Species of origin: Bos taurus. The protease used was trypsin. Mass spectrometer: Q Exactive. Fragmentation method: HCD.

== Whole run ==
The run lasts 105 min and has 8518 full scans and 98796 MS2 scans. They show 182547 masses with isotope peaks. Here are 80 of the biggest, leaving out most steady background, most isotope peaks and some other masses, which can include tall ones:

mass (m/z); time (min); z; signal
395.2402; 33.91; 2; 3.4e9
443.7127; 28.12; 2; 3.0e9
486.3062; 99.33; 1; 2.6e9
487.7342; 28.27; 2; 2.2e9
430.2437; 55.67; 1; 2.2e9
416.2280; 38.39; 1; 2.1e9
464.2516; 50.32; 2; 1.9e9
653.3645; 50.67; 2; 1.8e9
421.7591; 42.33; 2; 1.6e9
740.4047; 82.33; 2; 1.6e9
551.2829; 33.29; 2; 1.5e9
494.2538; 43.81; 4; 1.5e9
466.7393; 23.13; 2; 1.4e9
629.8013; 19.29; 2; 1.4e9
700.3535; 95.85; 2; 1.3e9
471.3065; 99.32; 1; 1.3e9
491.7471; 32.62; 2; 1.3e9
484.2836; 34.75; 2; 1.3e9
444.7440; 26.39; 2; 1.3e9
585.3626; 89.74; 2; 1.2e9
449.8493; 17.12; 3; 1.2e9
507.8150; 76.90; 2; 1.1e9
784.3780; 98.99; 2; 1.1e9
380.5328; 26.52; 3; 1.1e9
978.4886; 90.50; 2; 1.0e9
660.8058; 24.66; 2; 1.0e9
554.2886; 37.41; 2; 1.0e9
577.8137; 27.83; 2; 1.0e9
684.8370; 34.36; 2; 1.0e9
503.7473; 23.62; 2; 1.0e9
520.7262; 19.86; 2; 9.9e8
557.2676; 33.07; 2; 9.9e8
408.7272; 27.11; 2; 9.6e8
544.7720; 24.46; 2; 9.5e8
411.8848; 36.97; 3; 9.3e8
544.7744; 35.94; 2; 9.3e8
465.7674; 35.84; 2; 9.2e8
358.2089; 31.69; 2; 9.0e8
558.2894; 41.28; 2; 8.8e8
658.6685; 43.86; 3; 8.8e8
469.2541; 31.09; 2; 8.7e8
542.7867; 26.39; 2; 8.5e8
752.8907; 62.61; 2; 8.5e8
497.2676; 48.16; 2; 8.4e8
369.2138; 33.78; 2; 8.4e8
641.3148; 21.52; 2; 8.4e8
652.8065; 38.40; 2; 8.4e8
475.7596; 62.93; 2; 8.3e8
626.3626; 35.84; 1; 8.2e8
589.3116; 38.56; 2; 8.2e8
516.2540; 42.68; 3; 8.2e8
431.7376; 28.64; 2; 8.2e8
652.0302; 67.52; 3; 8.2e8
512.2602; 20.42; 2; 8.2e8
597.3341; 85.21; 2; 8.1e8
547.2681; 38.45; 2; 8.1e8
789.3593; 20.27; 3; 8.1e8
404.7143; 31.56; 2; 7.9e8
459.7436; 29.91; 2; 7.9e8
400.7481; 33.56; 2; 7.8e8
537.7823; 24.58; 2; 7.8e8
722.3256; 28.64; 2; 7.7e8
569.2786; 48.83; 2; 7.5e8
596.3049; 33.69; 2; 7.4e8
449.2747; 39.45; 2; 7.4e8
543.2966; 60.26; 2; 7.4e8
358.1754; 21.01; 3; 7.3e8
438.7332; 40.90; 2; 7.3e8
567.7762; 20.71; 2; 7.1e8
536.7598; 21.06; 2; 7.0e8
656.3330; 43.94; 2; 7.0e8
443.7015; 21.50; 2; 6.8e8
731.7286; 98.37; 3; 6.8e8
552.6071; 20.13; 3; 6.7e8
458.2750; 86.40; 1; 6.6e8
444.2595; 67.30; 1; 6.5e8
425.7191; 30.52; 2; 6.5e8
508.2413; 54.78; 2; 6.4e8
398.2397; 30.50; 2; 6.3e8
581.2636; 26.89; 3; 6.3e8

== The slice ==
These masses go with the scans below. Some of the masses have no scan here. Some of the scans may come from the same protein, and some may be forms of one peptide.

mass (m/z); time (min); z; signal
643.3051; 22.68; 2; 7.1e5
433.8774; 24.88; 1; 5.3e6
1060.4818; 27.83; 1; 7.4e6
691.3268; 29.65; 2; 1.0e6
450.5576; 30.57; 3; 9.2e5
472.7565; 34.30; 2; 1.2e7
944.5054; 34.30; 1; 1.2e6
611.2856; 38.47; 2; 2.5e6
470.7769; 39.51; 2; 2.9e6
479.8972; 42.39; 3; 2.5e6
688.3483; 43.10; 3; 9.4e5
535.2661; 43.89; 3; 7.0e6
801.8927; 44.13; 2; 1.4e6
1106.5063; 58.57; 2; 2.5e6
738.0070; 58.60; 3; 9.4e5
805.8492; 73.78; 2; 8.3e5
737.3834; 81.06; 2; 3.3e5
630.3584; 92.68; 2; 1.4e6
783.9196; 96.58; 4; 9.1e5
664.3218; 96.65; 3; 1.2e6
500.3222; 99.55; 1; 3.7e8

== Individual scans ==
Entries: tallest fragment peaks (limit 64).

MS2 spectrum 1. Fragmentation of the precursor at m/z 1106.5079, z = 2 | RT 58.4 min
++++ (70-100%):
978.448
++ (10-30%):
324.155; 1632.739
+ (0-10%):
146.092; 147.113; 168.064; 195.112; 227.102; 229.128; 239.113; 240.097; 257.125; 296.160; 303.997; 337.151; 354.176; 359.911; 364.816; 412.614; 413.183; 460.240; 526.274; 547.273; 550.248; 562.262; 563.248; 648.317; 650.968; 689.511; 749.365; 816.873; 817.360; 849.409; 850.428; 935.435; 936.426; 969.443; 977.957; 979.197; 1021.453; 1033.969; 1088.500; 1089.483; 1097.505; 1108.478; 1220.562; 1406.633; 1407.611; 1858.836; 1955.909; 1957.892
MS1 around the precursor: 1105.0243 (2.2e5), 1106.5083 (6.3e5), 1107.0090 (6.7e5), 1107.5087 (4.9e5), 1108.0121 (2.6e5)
Fragment matches: 978.448 is y18++, 324.155 is int PPE, 1632.739 is y15, 1097.505 is precursor-H2O++, 460.240 is y4, 935.435 is y9, 257.125 is b2, 1220.562 is y12, 239.113 is b2-H2O, 547.273 is y5, 240.097 is b2-NH3, 1858.836 is y17, 1406.633 is y13, 550.248 is int PPEPE, 562.262 is b5-H2O, 969.443 is y18-H2O++, 227.102 is int PE, 354.176 is b3, 749.365 is y7, 816.873 is y15++, 147.113 is y1, 563.248 is b5-NH3, 337.151 is b3-NH3, 413.183 is int PEW, 648.317 is y6, 1033.969 is y19-NH3++, 1088.500 is b9-NH3, 195.112 is int PP, 229.128 is a2
Candidate: QQPPEPEWIGDGETTSPTDK 99%
Source protein: ATP-binding cassette sub-family F member 1 (ABCF1, A0A3Q1NB13)

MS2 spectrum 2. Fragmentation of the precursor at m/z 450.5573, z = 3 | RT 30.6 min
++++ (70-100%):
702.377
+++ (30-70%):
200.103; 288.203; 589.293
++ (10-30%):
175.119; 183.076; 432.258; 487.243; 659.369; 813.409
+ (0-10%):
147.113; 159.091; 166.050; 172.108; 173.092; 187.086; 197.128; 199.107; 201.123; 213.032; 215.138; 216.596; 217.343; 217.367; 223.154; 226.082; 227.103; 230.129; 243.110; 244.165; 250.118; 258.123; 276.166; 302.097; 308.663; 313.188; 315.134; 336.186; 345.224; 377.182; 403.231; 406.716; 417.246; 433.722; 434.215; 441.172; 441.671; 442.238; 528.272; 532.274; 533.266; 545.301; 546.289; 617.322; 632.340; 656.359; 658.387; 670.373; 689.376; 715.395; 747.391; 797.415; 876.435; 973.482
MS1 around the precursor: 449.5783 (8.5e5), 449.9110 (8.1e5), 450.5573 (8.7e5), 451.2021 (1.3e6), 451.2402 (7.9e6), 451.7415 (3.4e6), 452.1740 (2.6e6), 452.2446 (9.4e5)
Fragment matches: 487.243 is y8++, 147.113 is y1, 250.118 is a2, 973.482 is y8, 876.435 is y7, 747.391 is y6, 528.272 is y9-NH3++, 377.182 is b3
Candidate: NYVPEDEDLKK 65% or QREEM(ox)LEEIR with an M+1 precursor 15%
Source protein: Coiled-coil domain containing 12 (CCDC12, A0AAA9SAG8), if the peptide is right

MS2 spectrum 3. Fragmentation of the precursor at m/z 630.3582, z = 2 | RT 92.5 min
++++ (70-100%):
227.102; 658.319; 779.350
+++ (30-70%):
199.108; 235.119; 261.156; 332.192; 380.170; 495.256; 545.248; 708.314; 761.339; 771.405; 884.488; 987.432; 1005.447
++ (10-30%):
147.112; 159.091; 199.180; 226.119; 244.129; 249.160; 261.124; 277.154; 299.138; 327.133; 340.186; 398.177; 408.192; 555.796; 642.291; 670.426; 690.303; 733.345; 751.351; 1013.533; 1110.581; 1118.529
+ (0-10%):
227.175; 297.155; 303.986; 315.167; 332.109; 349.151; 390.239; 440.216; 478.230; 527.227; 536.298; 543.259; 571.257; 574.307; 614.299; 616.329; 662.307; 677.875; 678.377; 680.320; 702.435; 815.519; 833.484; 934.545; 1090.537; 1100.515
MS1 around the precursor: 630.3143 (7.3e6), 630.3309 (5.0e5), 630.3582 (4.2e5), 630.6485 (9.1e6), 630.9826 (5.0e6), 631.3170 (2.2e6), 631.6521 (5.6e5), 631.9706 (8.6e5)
Fragment matches: 147.112 is y1, 702.435 is y6, 332.109 is b3, 815.519 is y7
Candidate: DTDLLLLTEVK 90%
Source protein: Crystallin beta-gamma domain containing 3 (CRYBG3, G3MZ11)
Likely co-fragmented peptide: HPYFYAPELLYYANK, charge 3, m/z 630.31; its peaks: 235.119 is b2, 261.156 is y2, 332.192 is y3, 495.256 is y4, 545.248 is b4, 658.319 is y5, 708.314 is b5, 771.405 is y6, 779.350 is b6, 884.488 is y7, 1005.447 is b8, 1013.533 is y8, 1110.581 is y9, 1118.529 is b9

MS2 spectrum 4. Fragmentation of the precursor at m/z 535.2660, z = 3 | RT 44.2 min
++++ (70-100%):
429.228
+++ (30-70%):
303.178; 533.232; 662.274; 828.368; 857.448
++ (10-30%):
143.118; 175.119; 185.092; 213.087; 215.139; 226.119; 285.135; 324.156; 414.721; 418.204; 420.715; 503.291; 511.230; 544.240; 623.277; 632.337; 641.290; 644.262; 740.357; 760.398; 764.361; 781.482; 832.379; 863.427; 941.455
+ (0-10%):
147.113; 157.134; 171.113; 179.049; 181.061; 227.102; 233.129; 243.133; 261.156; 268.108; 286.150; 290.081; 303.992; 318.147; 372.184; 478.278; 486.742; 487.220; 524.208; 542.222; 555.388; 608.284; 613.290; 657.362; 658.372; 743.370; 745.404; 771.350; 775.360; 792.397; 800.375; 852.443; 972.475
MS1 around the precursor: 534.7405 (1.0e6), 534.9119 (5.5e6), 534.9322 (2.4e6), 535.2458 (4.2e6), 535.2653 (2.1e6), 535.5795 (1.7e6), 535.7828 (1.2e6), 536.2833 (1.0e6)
Fragment matches: 764.361 is y6, 641.290 is b6, 740.357 is b7, 863.427 is y7, 623.277 is b6-H2O, 524.208 is b5-H2O, 542.222 is b5, 372.184 is y3-H2O, 147.113 is y1, 261.156 is y2
Candidate: HTSESVVVTC(cam)LENK with an M+1 precursor 90%
Source protein: Crystallin beta-gamma domain containing 3 (CRYBG3, G3MZ11)

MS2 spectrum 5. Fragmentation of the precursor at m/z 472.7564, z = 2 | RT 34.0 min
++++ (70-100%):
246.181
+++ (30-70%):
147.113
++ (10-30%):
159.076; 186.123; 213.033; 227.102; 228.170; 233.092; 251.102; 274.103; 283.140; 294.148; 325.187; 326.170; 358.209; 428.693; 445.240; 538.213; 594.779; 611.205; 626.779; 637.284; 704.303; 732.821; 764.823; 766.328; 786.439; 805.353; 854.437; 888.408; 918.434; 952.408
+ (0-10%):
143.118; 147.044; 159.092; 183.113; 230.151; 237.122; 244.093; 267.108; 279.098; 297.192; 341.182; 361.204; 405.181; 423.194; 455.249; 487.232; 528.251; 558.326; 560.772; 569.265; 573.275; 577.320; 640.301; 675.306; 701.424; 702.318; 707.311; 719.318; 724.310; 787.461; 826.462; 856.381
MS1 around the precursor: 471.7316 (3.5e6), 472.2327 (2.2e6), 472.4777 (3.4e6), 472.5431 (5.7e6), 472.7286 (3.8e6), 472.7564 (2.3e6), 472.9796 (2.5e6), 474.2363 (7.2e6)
Fragment matches: 147.113 is y1, 159.076 is b2, 786.439 is y7, 274.103 is b3, 358.209 is y3, 445.240 is y4, 558.326 is y5, 341.182 is y3-NH3
Candidate: SADLLSPNK 99%
Source protein: Crystallin beta-gamma domain containing 3 (CRYBG3, G3MZ11)
Likely co-fragmented peptide: YDGKWEVDEM(ox)K, charge 3, m/z 472.54; its peaks: 279.098 is b2, 294.148 is y2, 423.194 is y3, 637.284 is y5, 766.328 is y6, 952.408 is y7

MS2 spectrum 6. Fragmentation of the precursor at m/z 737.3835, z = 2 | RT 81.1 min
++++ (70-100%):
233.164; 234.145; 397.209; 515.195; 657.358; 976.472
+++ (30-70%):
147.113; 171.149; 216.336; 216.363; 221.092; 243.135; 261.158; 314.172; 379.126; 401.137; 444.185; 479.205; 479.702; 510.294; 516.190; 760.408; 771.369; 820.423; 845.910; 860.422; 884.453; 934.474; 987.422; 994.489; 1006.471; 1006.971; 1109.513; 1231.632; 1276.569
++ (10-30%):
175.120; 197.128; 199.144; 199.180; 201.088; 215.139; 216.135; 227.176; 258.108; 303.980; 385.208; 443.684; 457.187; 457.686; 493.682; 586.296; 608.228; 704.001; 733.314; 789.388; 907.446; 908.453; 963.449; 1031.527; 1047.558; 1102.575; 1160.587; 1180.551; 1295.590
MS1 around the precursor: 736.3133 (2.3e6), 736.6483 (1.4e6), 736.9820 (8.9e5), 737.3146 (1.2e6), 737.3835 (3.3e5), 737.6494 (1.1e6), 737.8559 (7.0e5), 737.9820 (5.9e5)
Fragment matches: 234.145 is y2, 976.472 is y8, 147.113 is y1, 314.172 is b3, 243.135 is b2, 1231.632 is y11, 216.135 is y2-H2O, 215.139 is a2, 385.208 is b4, 1160.587 is y10
Candidate: IEAAIWNEIEASK 99%
Source protein: Large ribosomal subunit protein bL19m (MRPL19, F1MMM8)

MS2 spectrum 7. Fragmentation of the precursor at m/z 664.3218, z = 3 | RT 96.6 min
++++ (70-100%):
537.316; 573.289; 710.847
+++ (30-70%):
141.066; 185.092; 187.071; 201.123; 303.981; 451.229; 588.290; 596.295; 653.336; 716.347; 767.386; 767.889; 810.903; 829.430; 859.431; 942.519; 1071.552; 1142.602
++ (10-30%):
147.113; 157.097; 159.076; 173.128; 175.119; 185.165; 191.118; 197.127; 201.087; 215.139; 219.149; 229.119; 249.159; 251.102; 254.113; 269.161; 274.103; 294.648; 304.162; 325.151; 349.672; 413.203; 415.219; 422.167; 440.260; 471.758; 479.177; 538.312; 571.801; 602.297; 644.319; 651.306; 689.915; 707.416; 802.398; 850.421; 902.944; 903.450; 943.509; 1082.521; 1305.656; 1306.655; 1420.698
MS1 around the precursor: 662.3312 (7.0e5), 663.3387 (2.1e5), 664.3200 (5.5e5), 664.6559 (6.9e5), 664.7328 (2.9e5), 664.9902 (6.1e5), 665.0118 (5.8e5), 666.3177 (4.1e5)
Fragment matches: 573.289 is y14+++, 710.847 is y11++, 716.347 is y5, 810.903 is y13++, 829.430 is y6, 187.071 is b2, 588.290 is y4, 859.431 is y14++, 767.889 is y12++ M+1, 1142.602 is y9, 653.336 is y10++, 767.386 is y12++, 1071.552 is y8, 185.092 is int SP, 451.229 is y3, 942.519 is y7, 201.123 is int SI, 175.119 is y1, 159.076 is a2, 413.203 is int PSID, 173.128 is int SI-CO, 157.097 is int SP-CO, 274.103 is b3, 571.801 is y9++, 903.450 is y15++ M+1, 471.758 is y7++, 479.177 is int DYAE, 802.398 is y13-NH3++, 1306.655 is y10 M+1, 1305.656 is y10, 294.648 is y4++, 902.944 is y15++, 602.297 is y15+++, 304.162 is y2, 201.087 is int AE, 850.421 is y14-H2O++, 349.672 is y5-H2O++, 229.119 is int ID, 415.219 is y6++
Candidate: ADSPSIDYAELLQHFER 99%
Source protein: Protein VAC14 homolog (VAC14, A2VE70)

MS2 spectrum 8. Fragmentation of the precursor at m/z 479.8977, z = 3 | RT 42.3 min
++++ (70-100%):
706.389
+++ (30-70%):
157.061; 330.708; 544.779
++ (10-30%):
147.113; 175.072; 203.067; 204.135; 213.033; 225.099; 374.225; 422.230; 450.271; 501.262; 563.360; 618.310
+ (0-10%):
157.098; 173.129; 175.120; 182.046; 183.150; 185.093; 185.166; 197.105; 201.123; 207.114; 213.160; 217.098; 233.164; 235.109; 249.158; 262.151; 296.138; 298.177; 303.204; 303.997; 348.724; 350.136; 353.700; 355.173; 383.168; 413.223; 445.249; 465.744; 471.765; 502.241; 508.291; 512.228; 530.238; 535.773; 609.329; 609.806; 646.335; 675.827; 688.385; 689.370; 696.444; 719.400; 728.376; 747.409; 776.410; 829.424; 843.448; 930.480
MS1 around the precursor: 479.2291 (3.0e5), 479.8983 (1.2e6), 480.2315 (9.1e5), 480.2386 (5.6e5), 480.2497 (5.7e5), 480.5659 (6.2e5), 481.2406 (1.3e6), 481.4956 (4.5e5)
Fragment matches: 706.389 is y6, 544.779 is y10++, 203.067 is b2, 618.310 is y11++, 175.072 is a2, 501.262 is y9++, 422.230 is y7++, 225.099 is int SH, 235.109 is int FS, 353.700 is y6++, 175.120 is y1, 383.168 is int SASH, 843.448 is y7, 465.744 is y8++, 688.385 is y6-H2O, 930.480 is y8, 535.773 is y10-H2O++, 609.806 is y11-NH3++, 675.827 is y12++, 207.114 is int FS-CO, 262.151 is y2, 217.098 is int FS-H2O, 296.138 is int ASH, 197.105 is int SH-CO, 445.249 is int PTFV, 508.291 is y4, 413.223 is y7-H2O++, 350.136 is b3
Candidate: SDFSASHPTFVSR 99%
Source protein: Crystallin beta-gamma domain containing 3 (CRYBG3, G3MZ11)

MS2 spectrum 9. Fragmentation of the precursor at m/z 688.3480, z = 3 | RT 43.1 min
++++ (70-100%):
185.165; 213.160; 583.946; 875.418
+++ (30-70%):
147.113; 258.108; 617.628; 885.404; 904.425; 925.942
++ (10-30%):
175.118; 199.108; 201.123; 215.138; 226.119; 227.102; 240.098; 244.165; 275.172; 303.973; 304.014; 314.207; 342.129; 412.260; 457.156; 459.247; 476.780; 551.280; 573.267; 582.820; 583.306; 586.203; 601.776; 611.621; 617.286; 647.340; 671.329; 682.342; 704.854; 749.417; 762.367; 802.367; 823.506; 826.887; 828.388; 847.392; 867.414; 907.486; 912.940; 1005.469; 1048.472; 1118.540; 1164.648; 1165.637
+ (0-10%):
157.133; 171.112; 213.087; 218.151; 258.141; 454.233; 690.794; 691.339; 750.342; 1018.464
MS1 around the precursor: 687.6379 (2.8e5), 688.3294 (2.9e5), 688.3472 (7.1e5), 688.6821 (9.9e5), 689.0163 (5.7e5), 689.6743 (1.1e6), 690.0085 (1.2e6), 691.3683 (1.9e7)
Fragment matches: 875.418 is y15++, 583.946 is y15+++, 213.160 is b2, 185.165 is a2, 617.628 is y16+++, 925.942 is y16++, 147.113 is y1, 1164.648 is y10, 762.367 is y13++, 826.887 is y14++, 314.207 is b3, 412.260 is y7++, 582.820 is y10++, 823.506 is y7, 457.156 is int PEDD, 647.340 is y11++, 476.780 is y8++, 275.172 is y2, 342.129 is int PED, 704.854 is y12++, 682.342 is precursor-H2O+++, 258.141 is y2-NH3
Candidate: LVTPEDDEPDEPRPVVQK 99%
Source protein: Protein VAC14 homolog (VAC14, A2VE70)

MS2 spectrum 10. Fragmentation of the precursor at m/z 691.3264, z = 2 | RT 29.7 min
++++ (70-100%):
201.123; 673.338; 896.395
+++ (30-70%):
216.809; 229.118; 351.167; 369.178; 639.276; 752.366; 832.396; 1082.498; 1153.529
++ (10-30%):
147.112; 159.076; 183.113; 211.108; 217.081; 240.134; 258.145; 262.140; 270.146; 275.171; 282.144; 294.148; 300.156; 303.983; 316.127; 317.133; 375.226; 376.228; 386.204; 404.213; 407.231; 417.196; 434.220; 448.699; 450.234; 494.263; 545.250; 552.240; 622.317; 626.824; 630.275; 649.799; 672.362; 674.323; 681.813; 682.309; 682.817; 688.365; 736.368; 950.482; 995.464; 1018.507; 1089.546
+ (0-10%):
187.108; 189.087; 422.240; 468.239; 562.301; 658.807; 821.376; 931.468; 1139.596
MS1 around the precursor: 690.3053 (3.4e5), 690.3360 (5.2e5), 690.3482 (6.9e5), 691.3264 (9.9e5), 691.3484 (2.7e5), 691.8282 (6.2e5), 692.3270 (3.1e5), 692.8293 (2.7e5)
Fragment matches: 896.395 is y7, 201.123 is a2, 229.118 is b2, 1082.498 is y9, 1153.529 is y10, 832.396 is y7-CH4SO, 369.178 is b4-H2O, 995.464 is y8, 147.112 is y1, 736.368 is y6, 494.263 is y4, 282.144 is b3-H2O, 294.148 is y2, 682.817 is precursor-NH3++, 300.156 is b3, 448.699 is y7++, 258.145 is int VAS, 211.108 is b2-H2O, 407.231 is y3, 240.134 is int VAS-H2O, 622.317 is y5, 159.076 is int AS, 672.362 is y6-CH4SO, 931.468 is y8-CH4SO, 187.108 is int SV, 468.239 is b5-H2O
Candidate: EVASVC(cam)NQSLM(ox)K 99%
Source protein: Protein VAC14 homolog (VAC14, A2VE70)

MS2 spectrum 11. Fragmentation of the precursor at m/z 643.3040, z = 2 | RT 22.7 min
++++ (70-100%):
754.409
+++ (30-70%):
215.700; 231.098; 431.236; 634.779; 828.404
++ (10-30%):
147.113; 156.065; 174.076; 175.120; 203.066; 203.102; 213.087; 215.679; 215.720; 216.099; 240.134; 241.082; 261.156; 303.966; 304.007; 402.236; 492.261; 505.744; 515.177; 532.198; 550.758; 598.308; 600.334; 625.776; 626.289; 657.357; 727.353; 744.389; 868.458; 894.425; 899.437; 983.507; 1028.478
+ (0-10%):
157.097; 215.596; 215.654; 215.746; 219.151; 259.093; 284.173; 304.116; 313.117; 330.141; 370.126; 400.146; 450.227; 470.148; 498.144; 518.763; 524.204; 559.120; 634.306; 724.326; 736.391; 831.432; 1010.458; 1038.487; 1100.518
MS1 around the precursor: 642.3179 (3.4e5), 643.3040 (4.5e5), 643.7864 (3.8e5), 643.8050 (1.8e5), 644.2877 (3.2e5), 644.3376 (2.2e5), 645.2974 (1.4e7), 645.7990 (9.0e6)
Fragment matches: 754.409 is y7, 261.156 is y2, 600.334 is y5, 147.113 is y1, 657.357 is y6, 532.198 is b5, 515.177 is b5-NH3, 203.066 is b2, 868.458 is y8, 400.146 is b4-H2O, 304.116 is b3, 330.141 is int TNN
Candidate: SDTNNPGPEINK 99%
Source protein: Probable helicase with zinc finger domain (HELZ, F1MKC7)

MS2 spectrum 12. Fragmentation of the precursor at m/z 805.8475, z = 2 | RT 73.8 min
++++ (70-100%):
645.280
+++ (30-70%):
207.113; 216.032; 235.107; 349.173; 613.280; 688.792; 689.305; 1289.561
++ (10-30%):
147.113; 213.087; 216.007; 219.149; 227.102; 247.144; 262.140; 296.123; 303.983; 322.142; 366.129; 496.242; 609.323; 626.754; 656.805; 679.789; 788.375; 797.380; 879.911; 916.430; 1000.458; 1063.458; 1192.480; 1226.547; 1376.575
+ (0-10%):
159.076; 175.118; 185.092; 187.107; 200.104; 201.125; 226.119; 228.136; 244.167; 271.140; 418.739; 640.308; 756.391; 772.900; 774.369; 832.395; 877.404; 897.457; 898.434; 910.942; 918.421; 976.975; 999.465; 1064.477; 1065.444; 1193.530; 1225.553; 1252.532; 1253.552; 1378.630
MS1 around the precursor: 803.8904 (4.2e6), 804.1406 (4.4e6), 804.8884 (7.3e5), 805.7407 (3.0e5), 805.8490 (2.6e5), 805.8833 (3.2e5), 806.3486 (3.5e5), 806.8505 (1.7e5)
Fragment matches: 645.280 is y10++, 235.107 is b2, 688.792 is y11++, 349.173 is y3, 207.113 is a2, 613.280 is y10-CH4SO++, 1289.561 is y10, 496.242 is y4, 1063.458 is y8, 147.113 is y1, 916.430 is y7, 609.323 is y5, 679.789 is y11-H2O++, 262.140 is y2, 227.102 is int PE, 322.142 is b3, 1376.575 is y11, 1226.547 is y10-CH4SO M+1, 1192.480 is y9, 1225.553 is y10-CH4SO, 999.465 is y8-CH4SO, 756.391 is y6, 185.092 is int SP, 159.076 is int AS
Candidate: YASPEM(ox)C(cam)FLFSDK 99%
Source protein: Adenylosuccinate lyase (ADSL, A3KN12)

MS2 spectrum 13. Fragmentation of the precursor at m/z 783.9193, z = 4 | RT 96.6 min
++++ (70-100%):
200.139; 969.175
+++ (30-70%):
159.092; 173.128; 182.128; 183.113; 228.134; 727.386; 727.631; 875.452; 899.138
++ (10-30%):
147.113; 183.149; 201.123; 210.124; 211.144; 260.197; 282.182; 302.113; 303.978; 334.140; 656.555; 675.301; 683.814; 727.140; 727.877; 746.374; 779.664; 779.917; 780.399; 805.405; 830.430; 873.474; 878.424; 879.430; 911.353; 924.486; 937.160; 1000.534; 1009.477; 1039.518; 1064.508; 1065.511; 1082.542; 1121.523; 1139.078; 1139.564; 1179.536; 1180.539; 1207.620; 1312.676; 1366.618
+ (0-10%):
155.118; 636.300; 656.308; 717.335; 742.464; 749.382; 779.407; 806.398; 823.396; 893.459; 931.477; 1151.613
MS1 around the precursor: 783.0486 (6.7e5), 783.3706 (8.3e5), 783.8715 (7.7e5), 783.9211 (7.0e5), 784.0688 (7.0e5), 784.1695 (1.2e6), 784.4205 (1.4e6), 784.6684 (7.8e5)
Fragment matches: 969.175 is y27+++, 200.139 is a2, 727.386 is y27++++ M+1, 228.134 is b2, 899.138 is y25+++, 727.631 is y27++++ M+2, 875.452 is y24+++, 210.124 is b2-H2O, 1082.542 is y20++, 727.140 is y27++++, 1139.078 is y21++, 282.182 is int PIA, 727.877 is y27++++ M+3, 873.474 is y16++, 147.113 is y1, 779.664 is precursor-NH3++++, 1312.676 is y24++, 779.917 is precursor-NH3++++ M+1, 1207.620 is y22++, 805.405 is y22+++, 779.407 is precursor-H2O++++
Candidate: QVPIAPLHLSSEDGSDRLSTPELTSLLEK 90%
Source protein: Myosin phosphatase Rho-interacting protein (M-RIP, A7Z032)

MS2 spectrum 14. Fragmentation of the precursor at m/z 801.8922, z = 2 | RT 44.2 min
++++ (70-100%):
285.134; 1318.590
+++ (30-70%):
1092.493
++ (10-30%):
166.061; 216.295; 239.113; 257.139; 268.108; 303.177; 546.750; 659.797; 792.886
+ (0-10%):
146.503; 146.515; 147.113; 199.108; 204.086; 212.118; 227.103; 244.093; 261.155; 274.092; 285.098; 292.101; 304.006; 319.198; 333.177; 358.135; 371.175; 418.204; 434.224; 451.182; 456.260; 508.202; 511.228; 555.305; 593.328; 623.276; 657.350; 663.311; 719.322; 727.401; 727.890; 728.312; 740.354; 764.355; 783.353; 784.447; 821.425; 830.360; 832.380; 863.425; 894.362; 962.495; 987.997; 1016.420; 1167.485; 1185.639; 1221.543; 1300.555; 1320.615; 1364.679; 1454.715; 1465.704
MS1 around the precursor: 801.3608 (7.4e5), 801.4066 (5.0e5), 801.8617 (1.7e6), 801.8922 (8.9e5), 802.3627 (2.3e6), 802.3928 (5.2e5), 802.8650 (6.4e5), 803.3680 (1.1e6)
Fragment matches: 792.886 is precursor-H2O++, 239.113 is b2, 1364.679 is y12, 764.355 is y6, 147.113 is y1, 962.495 is y8, 1465.704 is y13, 261.155 is y2, 740.354 is b7, 863.425 is y7, 623.276 is b6-H2O, 663.311 is y5
Candidate: HTSESVVVTC(cam)LENK 90%
Source protein: Crystallin beta-gamma domain containing 3 (CRYBG3, G3MZ11)
Likely co-fragmented peptide: FHPEPYGLEDDQR, charge 2, m/z 801.86; its peaks: 285.134 is b2, 303.177 is y2, 418.204 is y3, 511.228 is b4, 832.380 is y7, 1092.493 is y9, 1318.590 is y11

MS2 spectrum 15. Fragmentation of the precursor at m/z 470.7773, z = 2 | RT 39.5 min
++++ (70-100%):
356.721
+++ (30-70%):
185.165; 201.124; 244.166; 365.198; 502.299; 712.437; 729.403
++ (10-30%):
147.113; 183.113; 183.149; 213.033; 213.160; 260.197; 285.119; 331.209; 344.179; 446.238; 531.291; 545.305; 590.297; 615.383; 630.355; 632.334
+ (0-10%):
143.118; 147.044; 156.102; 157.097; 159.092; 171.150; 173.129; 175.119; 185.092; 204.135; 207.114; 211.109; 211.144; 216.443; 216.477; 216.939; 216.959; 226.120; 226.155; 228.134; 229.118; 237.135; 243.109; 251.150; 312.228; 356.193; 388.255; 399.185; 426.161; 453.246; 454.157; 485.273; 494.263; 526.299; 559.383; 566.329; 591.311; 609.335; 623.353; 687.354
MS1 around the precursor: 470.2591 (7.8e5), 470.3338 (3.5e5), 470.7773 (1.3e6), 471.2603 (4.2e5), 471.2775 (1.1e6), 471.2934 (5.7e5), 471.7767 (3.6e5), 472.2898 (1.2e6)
Fragment matches: 356.721 is y6++, 712.437 is y6, 201.124 is a2, 502.299 is y4, 615.383 is y5, 147.113 is y1, 260.197 is y2, 453.246 is int PINQ, 229.118 is b2, 211.109 is b2-H2O, 356.193 is int INQ, 566.329 is int PINQL, 388.255 is y3, 485.273 is y4-NH3
Candidate: EVPINQLK 99%
Source protein: Large ribosomal subunit protein bL19m (MRPL19, F1MMM8)

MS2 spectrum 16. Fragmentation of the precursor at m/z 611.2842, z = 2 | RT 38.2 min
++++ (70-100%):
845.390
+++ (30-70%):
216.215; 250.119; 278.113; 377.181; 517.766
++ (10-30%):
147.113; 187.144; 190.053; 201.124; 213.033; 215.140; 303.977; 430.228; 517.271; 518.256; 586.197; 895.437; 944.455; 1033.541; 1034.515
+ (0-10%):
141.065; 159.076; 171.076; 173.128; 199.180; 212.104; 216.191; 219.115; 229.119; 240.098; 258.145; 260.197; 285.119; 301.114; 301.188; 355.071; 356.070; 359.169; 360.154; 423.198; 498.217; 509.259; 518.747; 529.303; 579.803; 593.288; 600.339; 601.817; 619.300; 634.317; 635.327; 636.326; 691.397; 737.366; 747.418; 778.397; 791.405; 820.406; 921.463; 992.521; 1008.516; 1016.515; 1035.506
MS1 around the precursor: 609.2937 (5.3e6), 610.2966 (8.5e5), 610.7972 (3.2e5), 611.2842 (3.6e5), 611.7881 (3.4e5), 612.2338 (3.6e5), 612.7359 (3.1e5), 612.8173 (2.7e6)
Fragment matches: 845.390 is y7, 250.119 is a2, 278.113 is b2, 377.181 is b3, 147.113 is y1, 944.455 is y8, 586.197 is int PEDED, 619.300 is y5, 360.154 is b3-NH3, 423.198 is y7++, 359.169 is b3-H2O, 260.197 is y2
Candidate: NYVPEDEDLK 95%
Source protein: Coiled-coil domain containing 12 (CCDC12, A0AAA9SAG8)

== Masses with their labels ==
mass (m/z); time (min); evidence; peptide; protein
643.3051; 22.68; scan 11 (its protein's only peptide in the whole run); SDTNNPGPEINK; HELZ (rests on one peptide)
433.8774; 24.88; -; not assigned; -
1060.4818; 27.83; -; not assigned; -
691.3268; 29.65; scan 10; EVASVC(cam)NQSLM(ox)K; VAC14
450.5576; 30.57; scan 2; NYVPEDEDLKK (uncertain); CCDC12, if the peptide is right
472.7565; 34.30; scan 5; SADLLSPNK; CRYBG3
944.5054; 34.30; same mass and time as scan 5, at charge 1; SADLLSPNK; CRYBG3
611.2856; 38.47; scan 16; NYVPEDEDLK; CCDC12
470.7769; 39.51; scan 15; EVPINQLK; MRPL19
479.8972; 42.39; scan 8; SDFSASHPTFVSR; CRYBG3
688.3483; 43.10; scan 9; LVTPEDDEPDEPRPVVQK; VAC14
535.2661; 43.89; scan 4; HTSESVVVTC(cam)LENK with an M+1 precursor; CRYBG3
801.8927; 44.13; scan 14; HTSESVVVTC(cam)LENK; CRYBG3
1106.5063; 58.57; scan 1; QQPPEPEWIGDGETTSPTDK; ABCF1
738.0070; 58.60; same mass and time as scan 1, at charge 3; QQPPEPEWIGDGETTSPTDK; ABCF1
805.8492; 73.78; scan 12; YASPEM(ox)C(cam)FLFSDK; ADSL
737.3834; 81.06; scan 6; IEAAIWNEIEASK; MRPL19
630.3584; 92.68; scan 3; DTDLLLLTEVK; CRYBG3
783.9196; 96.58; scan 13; QVPIAPLHLSSEDGSDRLSTPELTSLLEK; M-RIP
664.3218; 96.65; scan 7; ADSPSIDYAELLQHFER; VAC14
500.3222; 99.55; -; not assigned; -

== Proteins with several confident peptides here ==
- Scans 3, 4, 5, 8 and 14: 4 peptides of Crystallin beta-gamma domain containing 3 (CRYBG3, G3MZ11). These scans cover residues 442-450, 548-558, 582-595 and 638-650 of its 2903 residues.
- Scans 6 and 15: 2 peptides of Large ribosomal subunit protein bL19m (MRPL19, F1MMM8). These scans cover residues 214-221 and 278-290 of its 292 residues.
- Scans 7, 9 and 10: 3 peptides of Protein VAC14 homolog (VAC14, A2VE70). These scans cover residues 319-348 and 742-758 of its 783 residues.